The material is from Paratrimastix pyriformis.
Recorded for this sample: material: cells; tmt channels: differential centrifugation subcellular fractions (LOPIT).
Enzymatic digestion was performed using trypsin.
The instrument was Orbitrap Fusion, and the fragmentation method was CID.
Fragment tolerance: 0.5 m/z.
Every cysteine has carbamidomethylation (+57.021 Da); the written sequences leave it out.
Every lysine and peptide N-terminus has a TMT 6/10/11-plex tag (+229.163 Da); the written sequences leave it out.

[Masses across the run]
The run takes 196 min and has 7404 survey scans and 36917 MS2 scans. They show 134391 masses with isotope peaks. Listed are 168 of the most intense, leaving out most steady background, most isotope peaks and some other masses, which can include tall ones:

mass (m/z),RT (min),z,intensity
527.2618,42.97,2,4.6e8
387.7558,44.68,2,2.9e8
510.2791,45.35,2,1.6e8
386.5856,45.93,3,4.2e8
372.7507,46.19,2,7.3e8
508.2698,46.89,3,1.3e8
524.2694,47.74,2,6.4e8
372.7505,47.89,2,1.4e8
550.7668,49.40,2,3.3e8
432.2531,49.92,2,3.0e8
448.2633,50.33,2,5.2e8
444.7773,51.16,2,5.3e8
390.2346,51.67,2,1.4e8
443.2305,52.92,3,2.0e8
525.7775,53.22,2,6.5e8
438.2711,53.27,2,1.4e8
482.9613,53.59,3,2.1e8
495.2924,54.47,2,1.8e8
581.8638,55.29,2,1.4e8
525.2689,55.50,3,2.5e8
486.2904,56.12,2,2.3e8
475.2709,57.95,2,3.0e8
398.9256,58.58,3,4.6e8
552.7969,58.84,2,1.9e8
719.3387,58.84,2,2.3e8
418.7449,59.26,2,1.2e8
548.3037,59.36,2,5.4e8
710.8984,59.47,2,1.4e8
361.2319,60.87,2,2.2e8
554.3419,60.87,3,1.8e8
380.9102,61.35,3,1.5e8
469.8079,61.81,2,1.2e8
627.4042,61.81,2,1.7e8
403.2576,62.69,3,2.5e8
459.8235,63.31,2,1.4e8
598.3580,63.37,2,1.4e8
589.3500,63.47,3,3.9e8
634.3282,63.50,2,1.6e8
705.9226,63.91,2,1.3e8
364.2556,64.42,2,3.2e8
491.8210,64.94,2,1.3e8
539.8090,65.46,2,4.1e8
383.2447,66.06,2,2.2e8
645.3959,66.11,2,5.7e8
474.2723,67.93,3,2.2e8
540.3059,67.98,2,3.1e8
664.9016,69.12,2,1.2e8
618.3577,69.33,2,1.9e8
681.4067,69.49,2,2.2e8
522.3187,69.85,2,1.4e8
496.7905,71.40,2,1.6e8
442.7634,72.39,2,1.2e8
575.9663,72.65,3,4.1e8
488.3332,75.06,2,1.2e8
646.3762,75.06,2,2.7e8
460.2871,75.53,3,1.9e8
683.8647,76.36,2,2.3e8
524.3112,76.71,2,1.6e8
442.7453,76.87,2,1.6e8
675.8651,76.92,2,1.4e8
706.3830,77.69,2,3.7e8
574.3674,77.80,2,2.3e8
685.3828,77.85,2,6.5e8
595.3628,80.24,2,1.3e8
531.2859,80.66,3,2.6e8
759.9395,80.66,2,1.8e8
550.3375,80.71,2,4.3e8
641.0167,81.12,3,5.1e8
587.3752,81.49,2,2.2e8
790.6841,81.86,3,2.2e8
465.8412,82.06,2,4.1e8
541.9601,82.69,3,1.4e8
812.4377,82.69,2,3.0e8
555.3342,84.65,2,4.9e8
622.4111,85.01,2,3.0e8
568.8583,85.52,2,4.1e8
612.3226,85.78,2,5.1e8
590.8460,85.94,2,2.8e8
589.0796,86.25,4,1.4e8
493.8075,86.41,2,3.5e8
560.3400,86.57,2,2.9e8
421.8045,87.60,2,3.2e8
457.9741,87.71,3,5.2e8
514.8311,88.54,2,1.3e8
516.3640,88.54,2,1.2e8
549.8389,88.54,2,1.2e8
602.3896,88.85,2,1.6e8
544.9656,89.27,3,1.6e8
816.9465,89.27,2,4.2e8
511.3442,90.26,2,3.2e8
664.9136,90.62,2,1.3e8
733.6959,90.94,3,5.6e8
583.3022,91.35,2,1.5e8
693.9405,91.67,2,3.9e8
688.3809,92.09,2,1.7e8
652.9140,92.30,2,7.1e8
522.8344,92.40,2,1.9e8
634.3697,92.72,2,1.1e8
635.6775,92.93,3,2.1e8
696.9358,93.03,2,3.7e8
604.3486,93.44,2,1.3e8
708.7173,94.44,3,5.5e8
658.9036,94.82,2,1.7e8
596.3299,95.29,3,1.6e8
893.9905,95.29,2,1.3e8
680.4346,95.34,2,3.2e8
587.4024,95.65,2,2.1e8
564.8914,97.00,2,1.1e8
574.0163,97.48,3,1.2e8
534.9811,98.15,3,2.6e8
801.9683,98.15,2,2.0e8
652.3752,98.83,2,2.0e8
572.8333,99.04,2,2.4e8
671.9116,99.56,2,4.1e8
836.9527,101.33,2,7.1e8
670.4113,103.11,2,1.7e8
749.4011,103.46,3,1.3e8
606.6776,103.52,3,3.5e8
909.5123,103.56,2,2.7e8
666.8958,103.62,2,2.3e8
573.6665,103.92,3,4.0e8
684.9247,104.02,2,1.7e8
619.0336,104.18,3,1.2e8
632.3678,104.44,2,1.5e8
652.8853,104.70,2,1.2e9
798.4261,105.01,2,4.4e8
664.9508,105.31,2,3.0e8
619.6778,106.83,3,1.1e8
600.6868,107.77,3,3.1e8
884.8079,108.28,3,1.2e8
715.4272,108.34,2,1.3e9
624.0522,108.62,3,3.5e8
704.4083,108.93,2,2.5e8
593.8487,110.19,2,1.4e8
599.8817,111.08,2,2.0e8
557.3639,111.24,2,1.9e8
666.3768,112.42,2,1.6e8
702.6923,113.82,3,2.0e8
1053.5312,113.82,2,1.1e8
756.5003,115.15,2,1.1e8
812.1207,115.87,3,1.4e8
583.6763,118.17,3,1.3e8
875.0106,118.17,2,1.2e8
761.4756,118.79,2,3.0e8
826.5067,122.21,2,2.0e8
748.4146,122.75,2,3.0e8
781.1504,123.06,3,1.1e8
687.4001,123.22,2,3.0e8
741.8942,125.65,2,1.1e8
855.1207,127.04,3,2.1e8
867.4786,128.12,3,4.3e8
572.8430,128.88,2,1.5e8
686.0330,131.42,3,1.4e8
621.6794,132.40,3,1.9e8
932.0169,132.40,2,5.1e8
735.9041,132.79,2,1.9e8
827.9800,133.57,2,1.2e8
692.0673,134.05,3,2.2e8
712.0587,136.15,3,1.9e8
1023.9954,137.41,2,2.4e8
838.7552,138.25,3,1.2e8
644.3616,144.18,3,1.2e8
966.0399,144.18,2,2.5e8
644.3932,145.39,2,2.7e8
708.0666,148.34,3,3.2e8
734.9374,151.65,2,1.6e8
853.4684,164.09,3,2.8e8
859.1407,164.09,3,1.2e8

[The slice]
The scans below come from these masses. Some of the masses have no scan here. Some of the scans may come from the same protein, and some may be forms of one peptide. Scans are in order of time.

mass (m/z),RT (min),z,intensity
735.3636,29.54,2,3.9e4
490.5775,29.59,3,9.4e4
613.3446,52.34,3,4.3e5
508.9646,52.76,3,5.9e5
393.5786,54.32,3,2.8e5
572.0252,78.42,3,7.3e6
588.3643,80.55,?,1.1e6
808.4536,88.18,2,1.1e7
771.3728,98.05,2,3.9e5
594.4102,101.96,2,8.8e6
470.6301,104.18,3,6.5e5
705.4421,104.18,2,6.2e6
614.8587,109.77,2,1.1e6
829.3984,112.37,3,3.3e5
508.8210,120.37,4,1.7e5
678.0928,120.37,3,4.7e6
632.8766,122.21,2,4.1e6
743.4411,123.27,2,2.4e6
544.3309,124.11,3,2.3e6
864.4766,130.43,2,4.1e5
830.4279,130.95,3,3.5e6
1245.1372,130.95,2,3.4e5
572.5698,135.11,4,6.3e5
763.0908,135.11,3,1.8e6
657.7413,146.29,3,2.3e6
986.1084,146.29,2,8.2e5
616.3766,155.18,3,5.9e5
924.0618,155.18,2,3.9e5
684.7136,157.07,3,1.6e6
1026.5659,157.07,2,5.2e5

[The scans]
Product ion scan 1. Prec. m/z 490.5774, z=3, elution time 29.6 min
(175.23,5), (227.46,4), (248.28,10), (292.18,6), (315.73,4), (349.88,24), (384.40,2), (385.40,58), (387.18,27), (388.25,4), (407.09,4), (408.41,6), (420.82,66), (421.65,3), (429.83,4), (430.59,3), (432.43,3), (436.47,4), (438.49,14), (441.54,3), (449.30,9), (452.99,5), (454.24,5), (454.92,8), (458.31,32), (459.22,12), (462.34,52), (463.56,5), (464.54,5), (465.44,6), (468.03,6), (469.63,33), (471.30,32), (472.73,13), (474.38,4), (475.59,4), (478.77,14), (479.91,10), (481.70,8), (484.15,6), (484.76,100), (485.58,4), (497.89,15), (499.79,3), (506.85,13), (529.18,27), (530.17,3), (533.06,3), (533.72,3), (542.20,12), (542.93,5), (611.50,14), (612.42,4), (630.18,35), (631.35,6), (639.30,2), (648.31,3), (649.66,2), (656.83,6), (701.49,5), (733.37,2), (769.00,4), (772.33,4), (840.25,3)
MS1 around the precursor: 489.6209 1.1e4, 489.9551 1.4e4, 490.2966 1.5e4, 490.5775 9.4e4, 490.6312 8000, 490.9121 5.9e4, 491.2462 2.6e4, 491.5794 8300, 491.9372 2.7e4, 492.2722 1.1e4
Suggested sequence: SHEDAATAAPDR
Probability correct: 99%
Source protein: Serine/arginine repetitive matrix protein 1 (PAPYR_3492, A0ABQ8UNQ5)
Fragment ions:
315.73,y6^2+
349.88,b4^2+
385.40,y11^3+ or b5^2+
387.18,y3
388.25,y3 iso1
420.82,b6^2+
458.31,y4
459.22,y4 iso1
462.34,b7-H2O^2+
471.30,b7^2+
484.76,prec-H2O^3+
497.89,b8-H2O^2+
506.85,b8^2+
529.18,y5
530.17,y5 iso1
542.20,b9^2+
630.18,y6
631.35,y6 iso1
648.31,b11^2+
772.33,y8
840.25,b6

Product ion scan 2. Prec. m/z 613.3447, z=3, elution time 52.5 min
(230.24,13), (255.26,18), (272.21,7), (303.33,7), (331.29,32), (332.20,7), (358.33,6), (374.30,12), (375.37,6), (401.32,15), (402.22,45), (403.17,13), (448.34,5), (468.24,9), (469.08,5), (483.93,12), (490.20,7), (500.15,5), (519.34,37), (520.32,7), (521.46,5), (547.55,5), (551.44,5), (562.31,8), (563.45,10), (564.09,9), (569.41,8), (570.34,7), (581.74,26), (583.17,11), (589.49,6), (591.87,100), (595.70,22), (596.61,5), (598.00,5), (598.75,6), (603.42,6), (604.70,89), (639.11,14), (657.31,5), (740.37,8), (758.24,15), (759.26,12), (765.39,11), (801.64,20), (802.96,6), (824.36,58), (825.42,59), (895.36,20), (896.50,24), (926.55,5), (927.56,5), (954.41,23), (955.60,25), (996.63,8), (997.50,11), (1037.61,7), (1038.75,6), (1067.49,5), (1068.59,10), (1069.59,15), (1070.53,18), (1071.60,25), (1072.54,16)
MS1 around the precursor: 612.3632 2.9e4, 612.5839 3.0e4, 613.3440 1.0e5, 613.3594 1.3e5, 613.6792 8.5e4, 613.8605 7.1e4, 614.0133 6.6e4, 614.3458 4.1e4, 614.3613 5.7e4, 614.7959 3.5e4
Suggested sequence: QSHALEAAPAAGEK
Probability correct: 90%
Source protein: Uncharacterized protein (PAPYR_11318, A0ABQ8U5T1)
Fragment ions:
401.32,y6^2+
448.34,b6^2+
483.93,b7^2+
519.34,b8^2+
562.31,y3
603.42,b10^2+
639.11,b11^2+
801.64,y6
895.36,b6
1037.61,b8
1038.75,b8 iso1

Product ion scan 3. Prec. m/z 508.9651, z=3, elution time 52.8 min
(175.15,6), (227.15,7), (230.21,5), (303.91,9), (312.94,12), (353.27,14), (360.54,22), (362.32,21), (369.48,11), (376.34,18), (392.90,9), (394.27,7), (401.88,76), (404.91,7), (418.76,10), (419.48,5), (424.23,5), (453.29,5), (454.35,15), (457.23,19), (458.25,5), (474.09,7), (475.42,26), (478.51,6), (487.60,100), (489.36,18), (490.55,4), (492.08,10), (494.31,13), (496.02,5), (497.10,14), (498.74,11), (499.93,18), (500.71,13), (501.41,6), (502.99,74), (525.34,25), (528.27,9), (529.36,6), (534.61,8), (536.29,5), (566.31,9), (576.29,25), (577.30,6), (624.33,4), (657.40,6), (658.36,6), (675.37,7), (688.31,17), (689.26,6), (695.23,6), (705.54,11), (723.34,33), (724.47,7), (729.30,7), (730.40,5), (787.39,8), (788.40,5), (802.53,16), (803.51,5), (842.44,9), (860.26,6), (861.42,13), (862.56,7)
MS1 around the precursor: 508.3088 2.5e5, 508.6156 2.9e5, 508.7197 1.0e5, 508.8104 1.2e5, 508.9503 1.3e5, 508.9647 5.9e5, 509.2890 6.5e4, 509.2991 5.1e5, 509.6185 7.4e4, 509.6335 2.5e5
Suggested sequence: SHAPTPESIK
Probability correct: 99%
Source protein: Syntaxin of plants SYP7 (PAPYR_77, A0ABQ8UWP0)
Fragment ions:
353.27,y4^2+ or b5-H2O^2+
362.32,b5^2+
376.34,y1
392.90,y5-H2O^2+
401.88,y5^2+
454.35,b2
475.42,b7^2+
489.36,y2
490.55,y2 iso1
502.99,prec-H2O^3+
525.34,b3
536.29,y8^2+
566.31,b9-H2O^2+
576.29,y3
577.30,y3 iso1
705.54,y4
723.34,b5
724.47,b5 iso1
802.53,y5
803.51,y5 iso1

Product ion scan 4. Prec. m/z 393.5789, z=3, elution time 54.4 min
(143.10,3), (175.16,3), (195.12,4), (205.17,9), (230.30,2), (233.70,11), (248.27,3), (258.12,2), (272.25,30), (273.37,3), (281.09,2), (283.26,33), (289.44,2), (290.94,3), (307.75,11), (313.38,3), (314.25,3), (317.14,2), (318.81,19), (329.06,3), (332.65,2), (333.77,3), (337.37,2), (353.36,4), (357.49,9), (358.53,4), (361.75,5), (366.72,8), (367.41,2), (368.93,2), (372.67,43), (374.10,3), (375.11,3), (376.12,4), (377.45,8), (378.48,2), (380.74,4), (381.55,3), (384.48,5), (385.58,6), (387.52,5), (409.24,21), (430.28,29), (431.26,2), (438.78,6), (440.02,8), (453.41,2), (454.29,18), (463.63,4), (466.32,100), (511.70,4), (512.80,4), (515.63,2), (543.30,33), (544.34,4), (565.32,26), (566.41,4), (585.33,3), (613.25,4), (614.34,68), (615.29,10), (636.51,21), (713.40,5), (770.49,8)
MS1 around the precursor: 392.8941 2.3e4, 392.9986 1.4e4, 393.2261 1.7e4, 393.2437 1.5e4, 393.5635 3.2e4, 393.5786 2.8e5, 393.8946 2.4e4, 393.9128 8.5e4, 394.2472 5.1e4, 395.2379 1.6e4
Suggested sequence: DRLVPPPR
Probability correct: 50%
Source protein: Transcription factor Dp-1 (PAPYR_3853, A0ABQ8ULR6), if the peptide is right
Fragment ions:
175.16,y1
233.70,y4^2+
272.25,y2
283.26,y5^2+
307.75,b3^2+
357.49,b4^2+
454.29,b6^2+
466.32,y4
565.32,y5
566.41,y5 iso1
614.34,b3
615.29,b3 iso1
713.40,b4

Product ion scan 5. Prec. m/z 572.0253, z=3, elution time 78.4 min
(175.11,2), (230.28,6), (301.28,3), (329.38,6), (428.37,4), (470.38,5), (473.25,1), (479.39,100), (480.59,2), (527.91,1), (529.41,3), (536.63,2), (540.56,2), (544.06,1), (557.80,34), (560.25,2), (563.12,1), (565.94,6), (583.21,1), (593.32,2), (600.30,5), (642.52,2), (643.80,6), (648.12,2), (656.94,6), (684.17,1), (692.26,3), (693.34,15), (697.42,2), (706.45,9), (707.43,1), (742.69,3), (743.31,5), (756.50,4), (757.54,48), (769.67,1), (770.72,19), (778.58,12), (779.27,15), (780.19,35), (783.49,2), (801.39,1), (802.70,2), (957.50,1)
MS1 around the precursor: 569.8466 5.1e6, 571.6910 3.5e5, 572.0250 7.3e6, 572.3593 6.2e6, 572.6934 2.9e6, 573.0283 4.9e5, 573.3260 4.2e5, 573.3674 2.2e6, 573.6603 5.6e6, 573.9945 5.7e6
Suggested sequence: VVTLDKPTVQR
Probability correct: 99%
Source protein: AP-1 complex subunit gamma (PAPYR_5154, A0ABQ8UI29)
Fragment ions:
329.38,b1
428.37,b2
470.38,y6-H2O^2+
479.39,y6^2+
529.41,b3
557.80,b6^2+
600.30,y5
642.52,b4
643.80,y9^2+
656.94,b8^2+
693.34,y10^2+
706.45,b9^2+
757.54,b5
770.72,b10^2+

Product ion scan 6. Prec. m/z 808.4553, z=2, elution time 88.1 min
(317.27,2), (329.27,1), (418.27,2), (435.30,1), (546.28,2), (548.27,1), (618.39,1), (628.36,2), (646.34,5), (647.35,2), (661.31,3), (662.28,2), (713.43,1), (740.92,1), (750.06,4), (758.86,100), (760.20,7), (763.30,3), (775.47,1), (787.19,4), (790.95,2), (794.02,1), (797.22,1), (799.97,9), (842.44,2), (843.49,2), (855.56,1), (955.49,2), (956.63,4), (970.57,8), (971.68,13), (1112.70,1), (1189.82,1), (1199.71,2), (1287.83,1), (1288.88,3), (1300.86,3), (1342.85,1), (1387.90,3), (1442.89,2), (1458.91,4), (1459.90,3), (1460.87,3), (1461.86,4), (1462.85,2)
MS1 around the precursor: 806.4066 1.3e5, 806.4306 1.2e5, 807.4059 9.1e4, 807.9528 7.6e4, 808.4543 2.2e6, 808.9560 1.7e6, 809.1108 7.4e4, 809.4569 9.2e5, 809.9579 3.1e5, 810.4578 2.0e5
Suggested sequence: SSGSLTGALGGAVPGR
Probability correct: 40%
Source protein: Syntaxin of plants SYP7 (PAPYR_77, A0ABQ8UWP0), if the peptide is right
Fragment ions:
661.31,b5
955.49,y11

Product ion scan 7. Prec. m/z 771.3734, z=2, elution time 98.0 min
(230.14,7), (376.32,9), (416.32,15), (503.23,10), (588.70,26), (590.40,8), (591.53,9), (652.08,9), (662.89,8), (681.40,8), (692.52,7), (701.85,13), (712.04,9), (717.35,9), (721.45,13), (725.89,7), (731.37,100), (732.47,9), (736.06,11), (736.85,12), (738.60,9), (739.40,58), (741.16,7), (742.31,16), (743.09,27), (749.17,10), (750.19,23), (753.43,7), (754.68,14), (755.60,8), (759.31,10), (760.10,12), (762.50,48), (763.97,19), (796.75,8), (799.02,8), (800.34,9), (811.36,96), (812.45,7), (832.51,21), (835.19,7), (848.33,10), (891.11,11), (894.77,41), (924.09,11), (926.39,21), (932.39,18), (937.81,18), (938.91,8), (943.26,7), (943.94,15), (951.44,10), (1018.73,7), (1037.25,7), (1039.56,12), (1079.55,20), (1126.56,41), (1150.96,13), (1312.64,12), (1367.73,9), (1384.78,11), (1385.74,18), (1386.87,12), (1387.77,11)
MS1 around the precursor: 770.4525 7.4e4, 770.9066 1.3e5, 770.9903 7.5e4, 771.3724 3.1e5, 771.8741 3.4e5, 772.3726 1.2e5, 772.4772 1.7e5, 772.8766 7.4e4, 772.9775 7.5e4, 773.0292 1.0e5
Suggested sequence: WSIDSNFCQR
Probability correct: 99%
Source protein: Uncharacterized protein (PAPYR_1689, A0ABQ8US82)
Fragment ions:
416.32,b1
503.23,b2
731.37,b4
732.47,b4 iso1
762.50,prec-H2O^2+
800.34,b5-H2O
811.36,y6
812.45,y6 iso1
926.39,y7
932.39,b6
1039.56,y8
1079.55,b7
1126.56,y9
1367.73,b9

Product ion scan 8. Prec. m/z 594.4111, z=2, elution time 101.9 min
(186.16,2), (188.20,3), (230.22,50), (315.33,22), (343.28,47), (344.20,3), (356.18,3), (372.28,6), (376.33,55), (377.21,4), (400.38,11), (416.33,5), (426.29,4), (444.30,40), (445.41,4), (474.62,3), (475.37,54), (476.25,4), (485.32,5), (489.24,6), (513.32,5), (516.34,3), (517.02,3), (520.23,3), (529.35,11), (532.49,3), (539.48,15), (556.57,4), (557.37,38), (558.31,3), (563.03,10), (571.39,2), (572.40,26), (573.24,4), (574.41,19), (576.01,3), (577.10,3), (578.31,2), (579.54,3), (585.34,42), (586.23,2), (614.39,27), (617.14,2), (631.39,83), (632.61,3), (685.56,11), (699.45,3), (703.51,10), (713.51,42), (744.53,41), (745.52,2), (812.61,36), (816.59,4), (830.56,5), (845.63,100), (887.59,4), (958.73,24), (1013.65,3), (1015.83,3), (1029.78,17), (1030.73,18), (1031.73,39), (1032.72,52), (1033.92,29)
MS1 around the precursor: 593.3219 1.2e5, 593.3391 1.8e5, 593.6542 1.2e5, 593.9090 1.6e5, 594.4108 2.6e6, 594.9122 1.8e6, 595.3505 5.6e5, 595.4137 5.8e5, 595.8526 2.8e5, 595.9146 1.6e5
Suggested sequence: LTLGVVK
Probability correct: 99%
Source protein: NEDD8-activating enzyme E1 catalytic subunit (PAPYR_10570, A0ABQ8U9H5)
Fragment ions:
315.33,a1
343.28,b1
376.33,y1
377.21,y1 iso1
416.33,a2
426.29,b2-H2O
444.30,b2
445.41,b2 iso1
475.37,y2
476.25,y2 iso1
529.35,a3
539.48,b3-H2O
557.37,b3
558.31,b3 iso1
574.41,y3
585.34,prec-H2O^2+
614.39,b4
631.39,y4
685.56,a5
713.51,b5
744.53,y5
745.52,y5 iso1
812.61,b6
845.63,y6

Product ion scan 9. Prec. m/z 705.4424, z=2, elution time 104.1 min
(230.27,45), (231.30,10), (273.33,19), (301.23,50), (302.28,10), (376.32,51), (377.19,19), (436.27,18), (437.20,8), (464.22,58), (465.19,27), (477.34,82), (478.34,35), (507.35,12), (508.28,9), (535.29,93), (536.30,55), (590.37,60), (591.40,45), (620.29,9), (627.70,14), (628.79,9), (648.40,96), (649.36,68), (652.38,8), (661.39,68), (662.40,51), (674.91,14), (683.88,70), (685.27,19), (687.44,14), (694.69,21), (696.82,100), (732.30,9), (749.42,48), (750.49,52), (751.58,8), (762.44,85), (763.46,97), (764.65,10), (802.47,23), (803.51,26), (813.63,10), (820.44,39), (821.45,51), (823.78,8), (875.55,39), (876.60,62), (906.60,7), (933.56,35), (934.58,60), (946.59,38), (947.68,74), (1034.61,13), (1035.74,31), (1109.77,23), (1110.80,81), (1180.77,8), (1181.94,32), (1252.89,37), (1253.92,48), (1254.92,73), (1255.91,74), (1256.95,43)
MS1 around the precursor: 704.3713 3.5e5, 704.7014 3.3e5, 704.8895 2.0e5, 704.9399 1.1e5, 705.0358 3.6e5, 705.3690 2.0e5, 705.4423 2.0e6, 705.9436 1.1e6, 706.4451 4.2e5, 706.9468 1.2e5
Suggested sequence: AYALTALTK
Probability correct: 99%
Source protein: AP-1 complex subunit gamma (PAPYR_5154, A0ABQ8UI29)
Fragment ions:
273.33,a1
301.23,b1
376.32,y1
377.19,y1 iso1
436.27,a2
464.22,b2
477.34,y2
478.34,y2 iso1
507.35,a3
535.29,b3
590.37,y3
648.40,b4
661.39,y4
749.42,b5
762.44,y5
802.47,b6-H2O
820.44,b6
875.55,y6
933.56,b7
946.59,y7
1034.61,b8
1109.77,y8

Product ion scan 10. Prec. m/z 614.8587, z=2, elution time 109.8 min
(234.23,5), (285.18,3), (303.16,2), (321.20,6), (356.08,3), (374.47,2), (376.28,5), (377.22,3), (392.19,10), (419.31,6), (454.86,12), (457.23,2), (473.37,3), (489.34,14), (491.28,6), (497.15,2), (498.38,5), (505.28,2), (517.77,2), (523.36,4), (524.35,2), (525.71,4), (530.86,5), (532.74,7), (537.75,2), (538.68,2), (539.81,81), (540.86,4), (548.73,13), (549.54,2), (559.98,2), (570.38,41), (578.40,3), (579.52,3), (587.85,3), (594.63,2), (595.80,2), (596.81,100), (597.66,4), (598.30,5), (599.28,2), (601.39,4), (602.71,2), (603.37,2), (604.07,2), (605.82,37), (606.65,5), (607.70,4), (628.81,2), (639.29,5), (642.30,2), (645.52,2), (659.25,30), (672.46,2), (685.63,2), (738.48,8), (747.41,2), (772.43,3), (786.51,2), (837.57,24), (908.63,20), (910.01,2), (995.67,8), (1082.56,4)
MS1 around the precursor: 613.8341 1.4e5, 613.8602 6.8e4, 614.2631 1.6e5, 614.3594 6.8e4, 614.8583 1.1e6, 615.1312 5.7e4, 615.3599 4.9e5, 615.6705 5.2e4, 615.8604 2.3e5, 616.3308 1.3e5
Suggested sequence: NIIPAVASTN
Probability correct: 99%
Source protein: NEDD8-activating enzyme E1 catalytic subunit (PAPYR_10570, A0ABQ8U9H5)
Fragment ions:
234.23,y2
321.20,y3
392.19,y4
457.23,b2
491.28,y5
570.38,b3
605.82,prec-H2O^2+
642.30,y7-NH3
659.25,y7
738.48,b5
772.43,y8
837.57,b6
908.63,b7
995.67,b8

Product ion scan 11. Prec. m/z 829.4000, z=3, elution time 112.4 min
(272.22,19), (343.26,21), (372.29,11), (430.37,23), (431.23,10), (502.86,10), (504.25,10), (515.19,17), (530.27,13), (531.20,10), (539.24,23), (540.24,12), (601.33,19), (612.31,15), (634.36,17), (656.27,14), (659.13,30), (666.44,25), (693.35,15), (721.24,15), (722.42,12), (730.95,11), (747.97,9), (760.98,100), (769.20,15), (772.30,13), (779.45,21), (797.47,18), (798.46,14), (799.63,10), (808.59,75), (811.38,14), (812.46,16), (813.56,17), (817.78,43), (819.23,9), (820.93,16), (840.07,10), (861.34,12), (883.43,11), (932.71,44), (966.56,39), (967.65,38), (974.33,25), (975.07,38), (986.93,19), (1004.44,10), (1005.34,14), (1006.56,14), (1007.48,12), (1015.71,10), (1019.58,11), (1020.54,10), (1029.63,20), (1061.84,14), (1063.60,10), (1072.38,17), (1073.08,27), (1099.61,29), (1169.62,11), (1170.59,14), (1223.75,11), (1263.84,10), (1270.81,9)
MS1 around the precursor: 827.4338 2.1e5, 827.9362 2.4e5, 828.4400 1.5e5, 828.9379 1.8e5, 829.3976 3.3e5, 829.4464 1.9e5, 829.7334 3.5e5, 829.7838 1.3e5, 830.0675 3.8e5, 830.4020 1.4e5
Suggested sequence: GFSDGPAASGFSDGPVSSGFSAPR
Probability correct: 99%
Source protein: Serine/arginine repetitive matrix protein 1 (PAPYR_3492, A0ABQ8UNQ5)
Fragment ions:
272.22,y2
343.26,y3
430.37,y4
502.86,y10^2+
634.36,y6
693.35,b5
808.59,y8
813.56,y17^2+
840.07,b16^2+ or y18-H2O^2+
883.43,b17^2+
932.71,b8
1019.58,b9
1063.60,b21-H2O^2+
1223.75,b11

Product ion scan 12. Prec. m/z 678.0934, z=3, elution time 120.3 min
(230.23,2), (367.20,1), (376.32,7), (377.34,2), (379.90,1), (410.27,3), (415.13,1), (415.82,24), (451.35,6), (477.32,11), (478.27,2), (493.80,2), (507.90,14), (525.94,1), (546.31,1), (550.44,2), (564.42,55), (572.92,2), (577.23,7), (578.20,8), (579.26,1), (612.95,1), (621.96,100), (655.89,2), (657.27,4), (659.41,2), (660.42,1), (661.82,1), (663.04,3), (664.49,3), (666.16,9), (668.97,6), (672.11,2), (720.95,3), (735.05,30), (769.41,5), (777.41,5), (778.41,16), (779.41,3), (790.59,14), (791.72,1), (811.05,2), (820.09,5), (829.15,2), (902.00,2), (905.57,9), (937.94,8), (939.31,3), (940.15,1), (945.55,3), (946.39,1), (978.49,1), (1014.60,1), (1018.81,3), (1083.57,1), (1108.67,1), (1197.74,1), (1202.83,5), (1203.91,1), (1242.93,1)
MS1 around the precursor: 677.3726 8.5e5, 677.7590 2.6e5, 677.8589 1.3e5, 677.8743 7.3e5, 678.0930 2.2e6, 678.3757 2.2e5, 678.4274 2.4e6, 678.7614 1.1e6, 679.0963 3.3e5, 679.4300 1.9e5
Suggested sequence: KQDALLDLISTK
Probability correct: 99%
Source protein: Syntaxin of plants SYP7 (PAPYR_77, A0ABQ8UWP0)
Fragment ions:
376.32,y1
377.34,y1 iso1
415.82,b3^2+
451.35,b4^2+
477.32,y2
478.27,y2 iso1
507.90,b5^2+
564.42,y3
621.96,b7^2+
735.05,b9^2+
778.41,b10^2+
790.59,y5
791.72,y5 iso1
820.09,b11-H2O^2+
905.57,y6
1018.81,y7
1202.83,y9
1203.91,y9 iso1

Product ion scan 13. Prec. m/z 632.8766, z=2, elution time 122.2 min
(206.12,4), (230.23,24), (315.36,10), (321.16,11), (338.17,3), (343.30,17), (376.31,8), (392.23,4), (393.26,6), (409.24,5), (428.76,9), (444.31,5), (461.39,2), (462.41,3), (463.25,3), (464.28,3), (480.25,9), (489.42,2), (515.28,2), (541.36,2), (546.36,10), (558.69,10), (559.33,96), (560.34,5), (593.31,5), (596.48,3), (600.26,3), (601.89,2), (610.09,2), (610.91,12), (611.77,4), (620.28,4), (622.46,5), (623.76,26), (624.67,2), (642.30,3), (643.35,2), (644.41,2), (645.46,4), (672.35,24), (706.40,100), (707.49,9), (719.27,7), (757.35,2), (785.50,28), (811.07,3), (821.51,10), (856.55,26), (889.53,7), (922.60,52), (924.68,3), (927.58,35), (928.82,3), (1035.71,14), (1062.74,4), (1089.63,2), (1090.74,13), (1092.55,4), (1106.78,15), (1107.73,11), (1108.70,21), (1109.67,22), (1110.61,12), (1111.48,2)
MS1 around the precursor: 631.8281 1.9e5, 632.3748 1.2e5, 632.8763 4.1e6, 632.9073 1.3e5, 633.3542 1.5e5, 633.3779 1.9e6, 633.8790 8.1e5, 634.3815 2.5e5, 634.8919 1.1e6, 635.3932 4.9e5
Suggested sequence: ITDLIAAYR
Probability correct: 99%
Source protein: AP-1 complex subunit gamma (PAPYR_5154, A0ABQ8UI29)
Fragment ions:
315.36,a1
321.16,y2-NH3
338.17,y2
343.30,b1
392.23,y3-NH3
409.24,y3
444.31,b2
463.25,y4-NH3
480.25,y4
541.36,b3-H2O
559.33,b3
560.34,b3 iso1
593.31,y5
623.76,prec-H2O^2+
672.35,b4
706.40,y6
707.49,y6 iso1
785.50,b5
821.51,y7
856.55,b6
922.60,y8
927.58,b7
1062.74,a8
1090.74,b8

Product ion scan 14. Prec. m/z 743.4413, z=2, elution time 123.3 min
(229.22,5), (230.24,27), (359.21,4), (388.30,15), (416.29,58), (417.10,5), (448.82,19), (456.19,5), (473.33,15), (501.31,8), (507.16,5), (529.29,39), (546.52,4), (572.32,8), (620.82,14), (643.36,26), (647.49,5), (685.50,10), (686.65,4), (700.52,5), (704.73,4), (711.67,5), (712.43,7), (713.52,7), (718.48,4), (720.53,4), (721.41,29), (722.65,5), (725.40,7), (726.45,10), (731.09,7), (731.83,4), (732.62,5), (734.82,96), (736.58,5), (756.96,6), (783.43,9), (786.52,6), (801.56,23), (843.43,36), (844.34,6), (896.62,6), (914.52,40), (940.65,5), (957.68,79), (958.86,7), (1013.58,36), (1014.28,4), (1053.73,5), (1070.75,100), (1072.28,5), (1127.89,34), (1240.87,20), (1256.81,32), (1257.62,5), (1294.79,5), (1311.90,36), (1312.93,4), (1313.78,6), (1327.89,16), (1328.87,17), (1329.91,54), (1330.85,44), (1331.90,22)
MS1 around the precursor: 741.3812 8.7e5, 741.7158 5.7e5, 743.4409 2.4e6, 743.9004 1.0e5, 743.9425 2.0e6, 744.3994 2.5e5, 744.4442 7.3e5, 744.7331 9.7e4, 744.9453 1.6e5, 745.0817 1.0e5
Suggested sequence: WLNGTLVNIAR
Probability correct: 99%
Source protein: NEDD8-activating enzyme E1 catalytic subunit (PAPYR_10570, A0ABQ8U9H5)
Fragment ions:
229.22,y2-NH3
359.21,y3
388.30,a1
416.29,b1
417.10,b1 iso1
456.19,y4-NH3
473.33,y4
501.31,a2
529.29,b2
572.32,y5
643.36,b3
685.50,y6
686.65,y6 iso1
700.52,b4
734.82,prec-H2O^2+
783.43,b5-H2O
786.52,y7
801.56,b5
843.43,y8
844.34,y8 iso1
896.62,b6-H2O
914.52,b6
940.65,y9-NH3
957.68,y9
958.86,y9 iso1
1013.58,b7
1053.73,y10-NH3
1070.75,y10
1127.89,b8
1240.87,b9
1294.79,b10-NH3
1311.90,b10
1312.93,b10 iso1

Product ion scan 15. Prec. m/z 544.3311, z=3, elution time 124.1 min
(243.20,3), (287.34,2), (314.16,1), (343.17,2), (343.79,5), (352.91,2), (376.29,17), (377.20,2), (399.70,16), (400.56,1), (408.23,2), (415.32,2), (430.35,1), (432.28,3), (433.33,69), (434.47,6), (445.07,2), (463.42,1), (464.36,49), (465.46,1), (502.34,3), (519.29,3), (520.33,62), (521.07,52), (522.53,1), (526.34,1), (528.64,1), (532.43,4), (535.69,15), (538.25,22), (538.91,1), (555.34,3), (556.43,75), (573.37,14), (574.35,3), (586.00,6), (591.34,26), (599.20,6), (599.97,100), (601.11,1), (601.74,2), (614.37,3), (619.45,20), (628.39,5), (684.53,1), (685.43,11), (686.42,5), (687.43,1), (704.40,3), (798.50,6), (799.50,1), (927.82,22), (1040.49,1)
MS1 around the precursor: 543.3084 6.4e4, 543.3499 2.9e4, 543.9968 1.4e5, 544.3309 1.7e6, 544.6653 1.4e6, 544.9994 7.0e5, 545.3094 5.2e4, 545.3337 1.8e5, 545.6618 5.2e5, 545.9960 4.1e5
Suggested sequence: no peptide assigned

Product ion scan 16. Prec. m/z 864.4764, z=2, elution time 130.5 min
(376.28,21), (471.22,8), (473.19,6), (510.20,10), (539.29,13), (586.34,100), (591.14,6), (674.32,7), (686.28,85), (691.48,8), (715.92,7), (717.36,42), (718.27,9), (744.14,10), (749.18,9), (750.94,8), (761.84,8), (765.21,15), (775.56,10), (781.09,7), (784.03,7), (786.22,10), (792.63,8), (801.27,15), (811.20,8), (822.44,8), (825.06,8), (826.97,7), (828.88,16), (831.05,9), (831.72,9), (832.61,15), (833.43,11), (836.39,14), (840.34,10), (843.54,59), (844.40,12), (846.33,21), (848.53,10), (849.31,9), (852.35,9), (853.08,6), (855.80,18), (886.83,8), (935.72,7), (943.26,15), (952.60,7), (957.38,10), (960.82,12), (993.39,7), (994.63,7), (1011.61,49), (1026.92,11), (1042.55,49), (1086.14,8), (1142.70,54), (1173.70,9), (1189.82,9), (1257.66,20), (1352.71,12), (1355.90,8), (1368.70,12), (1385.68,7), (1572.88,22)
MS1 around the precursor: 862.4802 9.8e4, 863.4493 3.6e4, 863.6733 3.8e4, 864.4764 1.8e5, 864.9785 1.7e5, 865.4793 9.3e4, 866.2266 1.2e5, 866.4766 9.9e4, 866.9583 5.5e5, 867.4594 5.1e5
Suggested sequence: IQDMPLDFYK
Probability correct: 99%
Source protein: NEDD8-activating enzyme E1 catalytic subunit (PAPYR_10570, A0ABQ8U9H5)
Fragment ions:
376.28,y1
471.22,b2
539.29,y2
586.34,b3
686.28,y3
717.36,b4
718.27,b4 iso1
855.80,prec-H2O^2+
994.63,y6-NH3
1011.61,y6
1042.55,b7
1142.70,y7
1257.66,y8
1352.71,b9
1368.70,y9-NH3
1385.68,y9

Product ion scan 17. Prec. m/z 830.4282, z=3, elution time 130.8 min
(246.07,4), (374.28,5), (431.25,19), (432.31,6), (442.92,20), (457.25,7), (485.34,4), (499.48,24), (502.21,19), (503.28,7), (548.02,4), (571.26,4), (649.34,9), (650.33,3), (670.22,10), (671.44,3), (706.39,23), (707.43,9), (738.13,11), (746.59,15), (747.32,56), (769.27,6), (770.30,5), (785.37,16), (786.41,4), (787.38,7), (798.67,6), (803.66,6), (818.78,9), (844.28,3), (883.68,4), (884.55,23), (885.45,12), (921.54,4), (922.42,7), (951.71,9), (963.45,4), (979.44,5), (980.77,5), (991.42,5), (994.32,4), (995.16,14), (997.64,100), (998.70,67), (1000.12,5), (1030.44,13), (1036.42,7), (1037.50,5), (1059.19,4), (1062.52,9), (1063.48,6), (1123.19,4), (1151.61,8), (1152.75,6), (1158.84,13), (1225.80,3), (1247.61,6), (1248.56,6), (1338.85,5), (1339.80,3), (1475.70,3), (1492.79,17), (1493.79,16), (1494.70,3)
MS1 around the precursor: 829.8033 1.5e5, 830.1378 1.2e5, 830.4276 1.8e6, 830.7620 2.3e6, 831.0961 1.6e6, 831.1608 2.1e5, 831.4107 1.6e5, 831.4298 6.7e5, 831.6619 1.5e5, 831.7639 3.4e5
Suggested sequence: IAAGENVIPMIDGGSEGFAGQAR
Probability correct: 99%
Source protein: NEDD8-activating enzyme E1 catalytic subunit (PAPYR_10570, A0ABQ8U9H5)
Fragment ions:
246.07,y2
374.28,y3
431.25,y4
432.31,y4 iso1
442.92,b7^2+
485.34,b3
499.48,b8^2+
502.21,y5
503.28,y5 iso1
649.34,y6
650.33,y6 iso1
670.22,b11^2+
671.44,b5
706.39,y7
707.43,y7 iso1
747.32,y15^2+
785.37,b6
786.41,b6 iso1
803.66,y16^2+
883.68,b16-H2O^2+
884.55,b7
885.45,b7 iso1
922.42,y9
979.44,y10
997.64,b8
998.70,b8 iso1
1036.42,y11
1037.50,y11 iso1
1151.61,y12
1152.75,y12 iso1
1225.80,b10
1247.61,y13-NH3
1248.56,y13-NH3 iso1
1338.85,b11
1339.80,b11 iso1
1475.70,y15-NH3
1492.79,y15 or b13-H2O

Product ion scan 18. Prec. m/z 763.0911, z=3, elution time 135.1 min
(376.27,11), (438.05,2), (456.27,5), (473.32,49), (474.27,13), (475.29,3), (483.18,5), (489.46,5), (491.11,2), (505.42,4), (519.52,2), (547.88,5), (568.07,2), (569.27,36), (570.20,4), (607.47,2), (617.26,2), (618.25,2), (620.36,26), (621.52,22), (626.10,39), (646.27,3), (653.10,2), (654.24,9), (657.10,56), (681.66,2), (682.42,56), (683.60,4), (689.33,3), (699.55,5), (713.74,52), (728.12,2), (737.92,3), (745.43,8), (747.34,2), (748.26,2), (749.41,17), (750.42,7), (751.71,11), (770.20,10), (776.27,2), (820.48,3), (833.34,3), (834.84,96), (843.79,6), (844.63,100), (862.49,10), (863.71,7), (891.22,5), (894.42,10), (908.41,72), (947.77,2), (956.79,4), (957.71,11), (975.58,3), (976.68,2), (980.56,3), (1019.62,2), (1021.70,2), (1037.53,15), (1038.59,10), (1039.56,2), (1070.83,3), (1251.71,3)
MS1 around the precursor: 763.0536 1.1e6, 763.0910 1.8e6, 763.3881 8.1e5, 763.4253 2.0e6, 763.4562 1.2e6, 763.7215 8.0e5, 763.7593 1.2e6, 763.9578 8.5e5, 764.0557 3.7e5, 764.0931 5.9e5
Suggested sequence: LPEHCVEFAILEFPK
Probability correct: 99%
Source protein: NEDD8-activating enzyme E1 catalytic subunit (PAPYR_10570, A0ABQ8U9H5)
Fragment ions:
376.27,y1
456.27,y2-NH3
473.32,y2
474.27,y2 iso1
547.88,b7^2+
569.27,b3
570.20,b3 iso1
620.36,y3
657.10,b9^2+
713.74,b10^2+
749.41,y4
750.42,y4 iso1
770.20,b11^2+
834.84,b12^2+
862.49,y5
908.41,b13^2+
975.58,y6
976.68,y6 iso1

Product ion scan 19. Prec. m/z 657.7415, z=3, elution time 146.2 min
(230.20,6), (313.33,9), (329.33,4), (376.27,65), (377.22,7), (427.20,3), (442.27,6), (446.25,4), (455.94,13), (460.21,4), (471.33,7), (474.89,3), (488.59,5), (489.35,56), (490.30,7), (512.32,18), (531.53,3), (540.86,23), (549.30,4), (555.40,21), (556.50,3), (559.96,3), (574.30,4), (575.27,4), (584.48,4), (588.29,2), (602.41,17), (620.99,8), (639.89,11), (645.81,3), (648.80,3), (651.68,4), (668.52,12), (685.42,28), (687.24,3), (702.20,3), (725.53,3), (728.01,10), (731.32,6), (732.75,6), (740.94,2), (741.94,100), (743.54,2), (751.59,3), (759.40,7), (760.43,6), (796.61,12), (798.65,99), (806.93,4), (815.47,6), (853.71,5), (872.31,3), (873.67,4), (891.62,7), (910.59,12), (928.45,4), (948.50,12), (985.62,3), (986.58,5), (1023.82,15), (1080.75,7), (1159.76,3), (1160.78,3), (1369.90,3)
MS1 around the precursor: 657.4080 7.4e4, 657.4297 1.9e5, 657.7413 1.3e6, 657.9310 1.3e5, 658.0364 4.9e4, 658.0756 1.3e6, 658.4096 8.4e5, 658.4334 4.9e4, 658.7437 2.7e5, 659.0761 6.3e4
Suggested sequence: ILVIGAGGLGCEILK
Probability correct: 99%
Source protein: NEDD8-activating enzyme E1 catalytic subunit (PAPYR_10570, A0ABQ8U9H5)
Fragment ions:
376.27,y1
377.22,y1 iso1
446.25,y5^2+
455.94,b8^2+
471.33,y2-H2O
474.89,y6^2+
489.35,y2
490.30,y2 iso1
512.32,b9^2+
531.53,y7^2+
540.86,b10^2+
555.40,b3
556.50,b3 iso1
559.96,y8^2+
584.48,y3-H2O
588.29,y9^2+
602.41,y3
620.99,b11^2+
668.52,b4
685.42,b12^2+
725.53,b5
741.94,b13^2+
796.61,b6
798.65,b14^2+
853.71,b7
891.62,y5
910.59,b8
948.50,y6
1023.82,b9
1080.75,b10
1369.90,b12

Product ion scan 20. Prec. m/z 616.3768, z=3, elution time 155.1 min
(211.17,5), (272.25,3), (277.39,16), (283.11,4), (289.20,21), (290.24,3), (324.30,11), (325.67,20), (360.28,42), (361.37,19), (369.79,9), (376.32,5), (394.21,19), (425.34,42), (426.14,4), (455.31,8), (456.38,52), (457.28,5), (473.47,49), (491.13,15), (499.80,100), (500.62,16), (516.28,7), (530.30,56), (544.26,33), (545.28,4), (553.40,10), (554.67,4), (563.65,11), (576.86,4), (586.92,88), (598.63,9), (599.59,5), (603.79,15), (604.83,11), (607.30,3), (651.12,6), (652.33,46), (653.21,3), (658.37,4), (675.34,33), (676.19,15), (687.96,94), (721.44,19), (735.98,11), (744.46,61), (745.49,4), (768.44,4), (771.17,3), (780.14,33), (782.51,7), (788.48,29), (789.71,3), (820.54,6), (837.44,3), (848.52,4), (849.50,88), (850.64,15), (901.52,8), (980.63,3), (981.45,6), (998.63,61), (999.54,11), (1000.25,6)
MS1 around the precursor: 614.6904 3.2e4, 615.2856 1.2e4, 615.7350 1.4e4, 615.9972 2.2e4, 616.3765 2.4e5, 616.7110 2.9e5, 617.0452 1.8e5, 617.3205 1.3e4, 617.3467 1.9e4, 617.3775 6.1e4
Suggested sequence: LIPPAQPILMALANR
Probability correct: 99%
Source protein: Nucleolar protein 11 C-terminal domain-containing protein (PAPYR_7972, A0ABQ8UBL1)
Fragment ions:
272.25,y2-NH3
277.39,b3^2+
289.20,y2
360.28,y3
455.31,y4-H2O
456.38,b2
457.28,b2 iso1
473.47,y4
499.80,y9^2+
530.30,b8^2+
544.26,y5
545.28,y5 iso1
553.40,b3
586.92,b9^2+
652.33,b10^2+
658.37,y6-NH3
675.34,y6
676.19,y6 iso1
687.96,b11^2+
721.44,b5
744.46,b12^2+
780.14,b13^2+
788.48,y7
849.50,b6
850.64,b6 iso1
901.52,y8
998.63,y9
999.54,y9 iso1

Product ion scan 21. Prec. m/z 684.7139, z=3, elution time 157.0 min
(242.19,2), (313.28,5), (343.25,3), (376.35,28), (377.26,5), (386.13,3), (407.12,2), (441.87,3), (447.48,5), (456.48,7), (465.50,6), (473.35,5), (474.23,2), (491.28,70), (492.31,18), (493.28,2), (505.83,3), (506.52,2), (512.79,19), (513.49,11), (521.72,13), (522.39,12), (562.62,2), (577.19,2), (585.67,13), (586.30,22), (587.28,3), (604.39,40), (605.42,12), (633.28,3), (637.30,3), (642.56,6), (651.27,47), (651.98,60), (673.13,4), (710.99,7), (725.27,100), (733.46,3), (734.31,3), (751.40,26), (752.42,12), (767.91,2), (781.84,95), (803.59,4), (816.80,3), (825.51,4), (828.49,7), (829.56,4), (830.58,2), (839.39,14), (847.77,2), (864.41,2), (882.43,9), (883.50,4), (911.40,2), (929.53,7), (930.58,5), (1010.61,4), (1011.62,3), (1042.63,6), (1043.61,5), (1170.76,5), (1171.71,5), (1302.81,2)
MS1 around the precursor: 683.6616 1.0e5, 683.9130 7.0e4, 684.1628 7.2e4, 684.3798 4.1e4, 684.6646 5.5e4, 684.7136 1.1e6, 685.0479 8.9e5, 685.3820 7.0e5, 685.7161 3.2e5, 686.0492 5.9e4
Suggested sequence: VSPEWTLQMFIDK
Probability correct: 99%
Source protein: NEDD8-activating enzyme E1 catalytic subunit (PAPYR_10570, A0ABQ8U9H5)
Fragment ions:
376.35,y1
377.26,y1 iso1
441.87,y5^2+
473.35,y2-H2O
474.23,y2-H2O iso1
491.28,y2
492.31,y2 iso1
505.83,y6^2+
512.79,b7-H2O^2+
513.49,b3 or b7-NH3^2+
521.72,b7^2+
585.67,b8^2+
604.39,y3
605.42,y3 iso1
651.27,b9^2+
725.27,b10^2+
733.46,y4-H2O
751.40,y4
752.42,y4 iso1
781.84,b11^2+
828.49,b5
829.56,b5 iso1
839.39,b12^2+
882.43,y5
883.50,y5 iso1
929.53,b6
930.58,b6 iso1
1010.61,y6
1011.62,y6 iso1
1042.63,b7
1043.61,b7 iso1
1170.76,b8
1171.71,b8 iso1

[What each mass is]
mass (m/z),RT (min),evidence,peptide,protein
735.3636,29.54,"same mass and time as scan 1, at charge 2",SHEDAATAAPDR,Serine/arginine repetitive matrix protein 1 (A0ABQ8UNQ5)
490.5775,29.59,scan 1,SHEDAATAAPDR,Serine/arginine repetitive matrix protein 1 (A0ABQ8UNQ5)
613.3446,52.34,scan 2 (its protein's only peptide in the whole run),QSHALEAAPAAGEK,Uncharacterized protein (A0ABQ8U5T1) (rests on one peptide)
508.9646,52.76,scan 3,SHAPTPESIK,Syntaxin of plants SYP7 (A0ABQ8UWP0)
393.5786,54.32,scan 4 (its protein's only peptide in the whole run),DRLVPPPR (only a guess),"Transcription factor Dp-1 (A0ABQ8ULR6), if the peptide is right (rests on one peptide)"
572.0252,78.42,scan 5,VVTLDKPTVQR,AP-1 complex subunit gamma (A0ABQ8UI29)
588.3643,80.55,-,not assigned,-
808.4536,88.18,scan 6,SSGSLTGALGGAVPGR (only a guess),"Syntaxin of plants SYP7 (A0ABQ8UWP0), if the peptide is right"
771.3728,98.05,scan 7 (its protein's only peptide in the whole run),WSIDSNFCQR,Uncharacterized protein (A0ABQ8US82) (rests on one peptide)
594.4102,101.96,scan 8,LTLGVVK,NEDD8-activating enzyme E1 catalytic subunit (A0ABQ8U9H5)
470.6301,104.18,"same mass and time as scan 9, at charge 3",AYALTALTK,AP-1 complex subunit gamma (A0ABQ8UI29)
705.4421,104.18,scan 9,AYALTALTK,AP-1 complex subunit gamma (A0ABQ8UI29)
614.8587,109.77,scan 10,NIIPAVASTN,NEDD8-activating enzyme E1 catalytic subunit (A0ABQ8U9H5)
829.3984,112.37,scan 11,GFSDGPAASGFSDGPVSSGFSAPR,Serine/arginine repetitive matrix protein 1 (A0ABQ8UNQ5)
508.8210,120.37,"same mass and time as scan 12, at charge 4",KQDALLDLISTK,Syntaxin of plants SYP7 (A0ABQ8UWP0)
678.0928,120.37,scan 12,KQDALLDLISTK,Syntaxin of plants SYP7 (A0ABQ8UWP0)
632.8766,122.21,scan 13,ITDLIAAYR,AP-1 complex subunit gamma (A0ABQ8UI29)
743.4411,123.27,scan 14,WLNGTLVNIAR,NEDD8-activating enzyme E1 catalytic subunit (A0ABQ8U9H5)
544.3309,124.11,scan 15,not assigned,-
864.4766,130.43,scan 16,IQDMPLDFYK,NEDD8-activating enzyme E1 catalytic subunit (A0ABQ8U9H5)
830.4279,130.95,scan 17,IAAGENVIPMIDGGSEGFAGQAR,NEDD8-activating enzyme E1 catalytic subunit (A0ABQ8U9H5)
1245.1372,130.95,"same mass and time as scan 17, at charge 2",IAAGENVIPMIDGGSEGFAGQAR,NEDD8-activating enzyme E1 catalytic subunit (A0ABQ8U9H5)
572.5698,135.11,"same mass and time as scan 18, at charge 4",LPEHCVEFAILEFPK,NEDD8-activating enzyme E1 catalytic subunit (A0ABQ8U9H5)
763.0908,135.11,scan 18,LPEHCVEFAILEFPK,NEDD8-activating enzyme E1 catalytic subunit (A0ABQ8U9H5)
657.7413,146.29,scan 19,ILVIGAGGLGCEILK,NEDD8-activating enzyme E1 catalytic subunit (A0ABQ8U9H5)
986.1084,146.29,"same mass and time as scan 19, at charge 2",ILVIGAGGLGCEILK,NEDD8-activating enzyme E1 catalytic subunit (A0ABQ8U9H5)
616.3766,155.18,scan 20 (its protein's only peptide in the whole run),LIPPAQPILMALANR,Nucleolar protein 11 C-terminal domain-containing protein (A0ABQ8UBL1) (rests on one peptide)
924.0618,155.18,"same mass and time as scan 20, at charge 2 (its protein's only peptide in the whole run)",LIPPAQPILMALANR,Nucleolar protein 11 C-terminal domain-containing protein (A0ABQ8UBL1) (rests on one peptide)
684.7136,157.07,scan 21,VSPEWTLQMFIDK,NEDD8-activating enzyme E1 catalytic subunit (A0ABQ8U9H5)
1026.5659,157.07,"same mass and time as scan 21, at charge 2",VSPEWTLQMFIDK,NEDD8-activating enzyme E1 catalytic subunit (A0ABQ8U9H5)

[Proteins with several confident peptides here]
- Scans 1 and 11: 2 peptides of Serine/arginine repetitive matrix protein 1 (PAPYR_3492, A0ABQ8UNQ5). These scans cover residues 178-201 and 271-282 of its 393 residues.
- Scans 3 and 12: 2 peptides of Syntaxin of plants SYP7 (PAPYR_77, A0ABQ8UWP0). These scans cover residues 63-72 and 271-282 of its 333 residues. Scan 6 may belong here too.
- Scans 5, 9 and 13: 3 peptides of AP-1 complex subunit gamma (PAPYR_5154, A0ABQ8UI29). These scans cover residues 376-386, 596-604 and 618-626 of its 689 residues.
- Scans 8, 10, 14, 16, 17, 18, 19 and 21: 8 peptides of NEDD8-activating enzyme E1 catalytic subunit (PAPYR_10570, A0ABQ8U9H5). These scans cover residues 46-60, 122-131, 148-158, 161-183, 217-231, 269-285 and 346-358 of its 426 residues.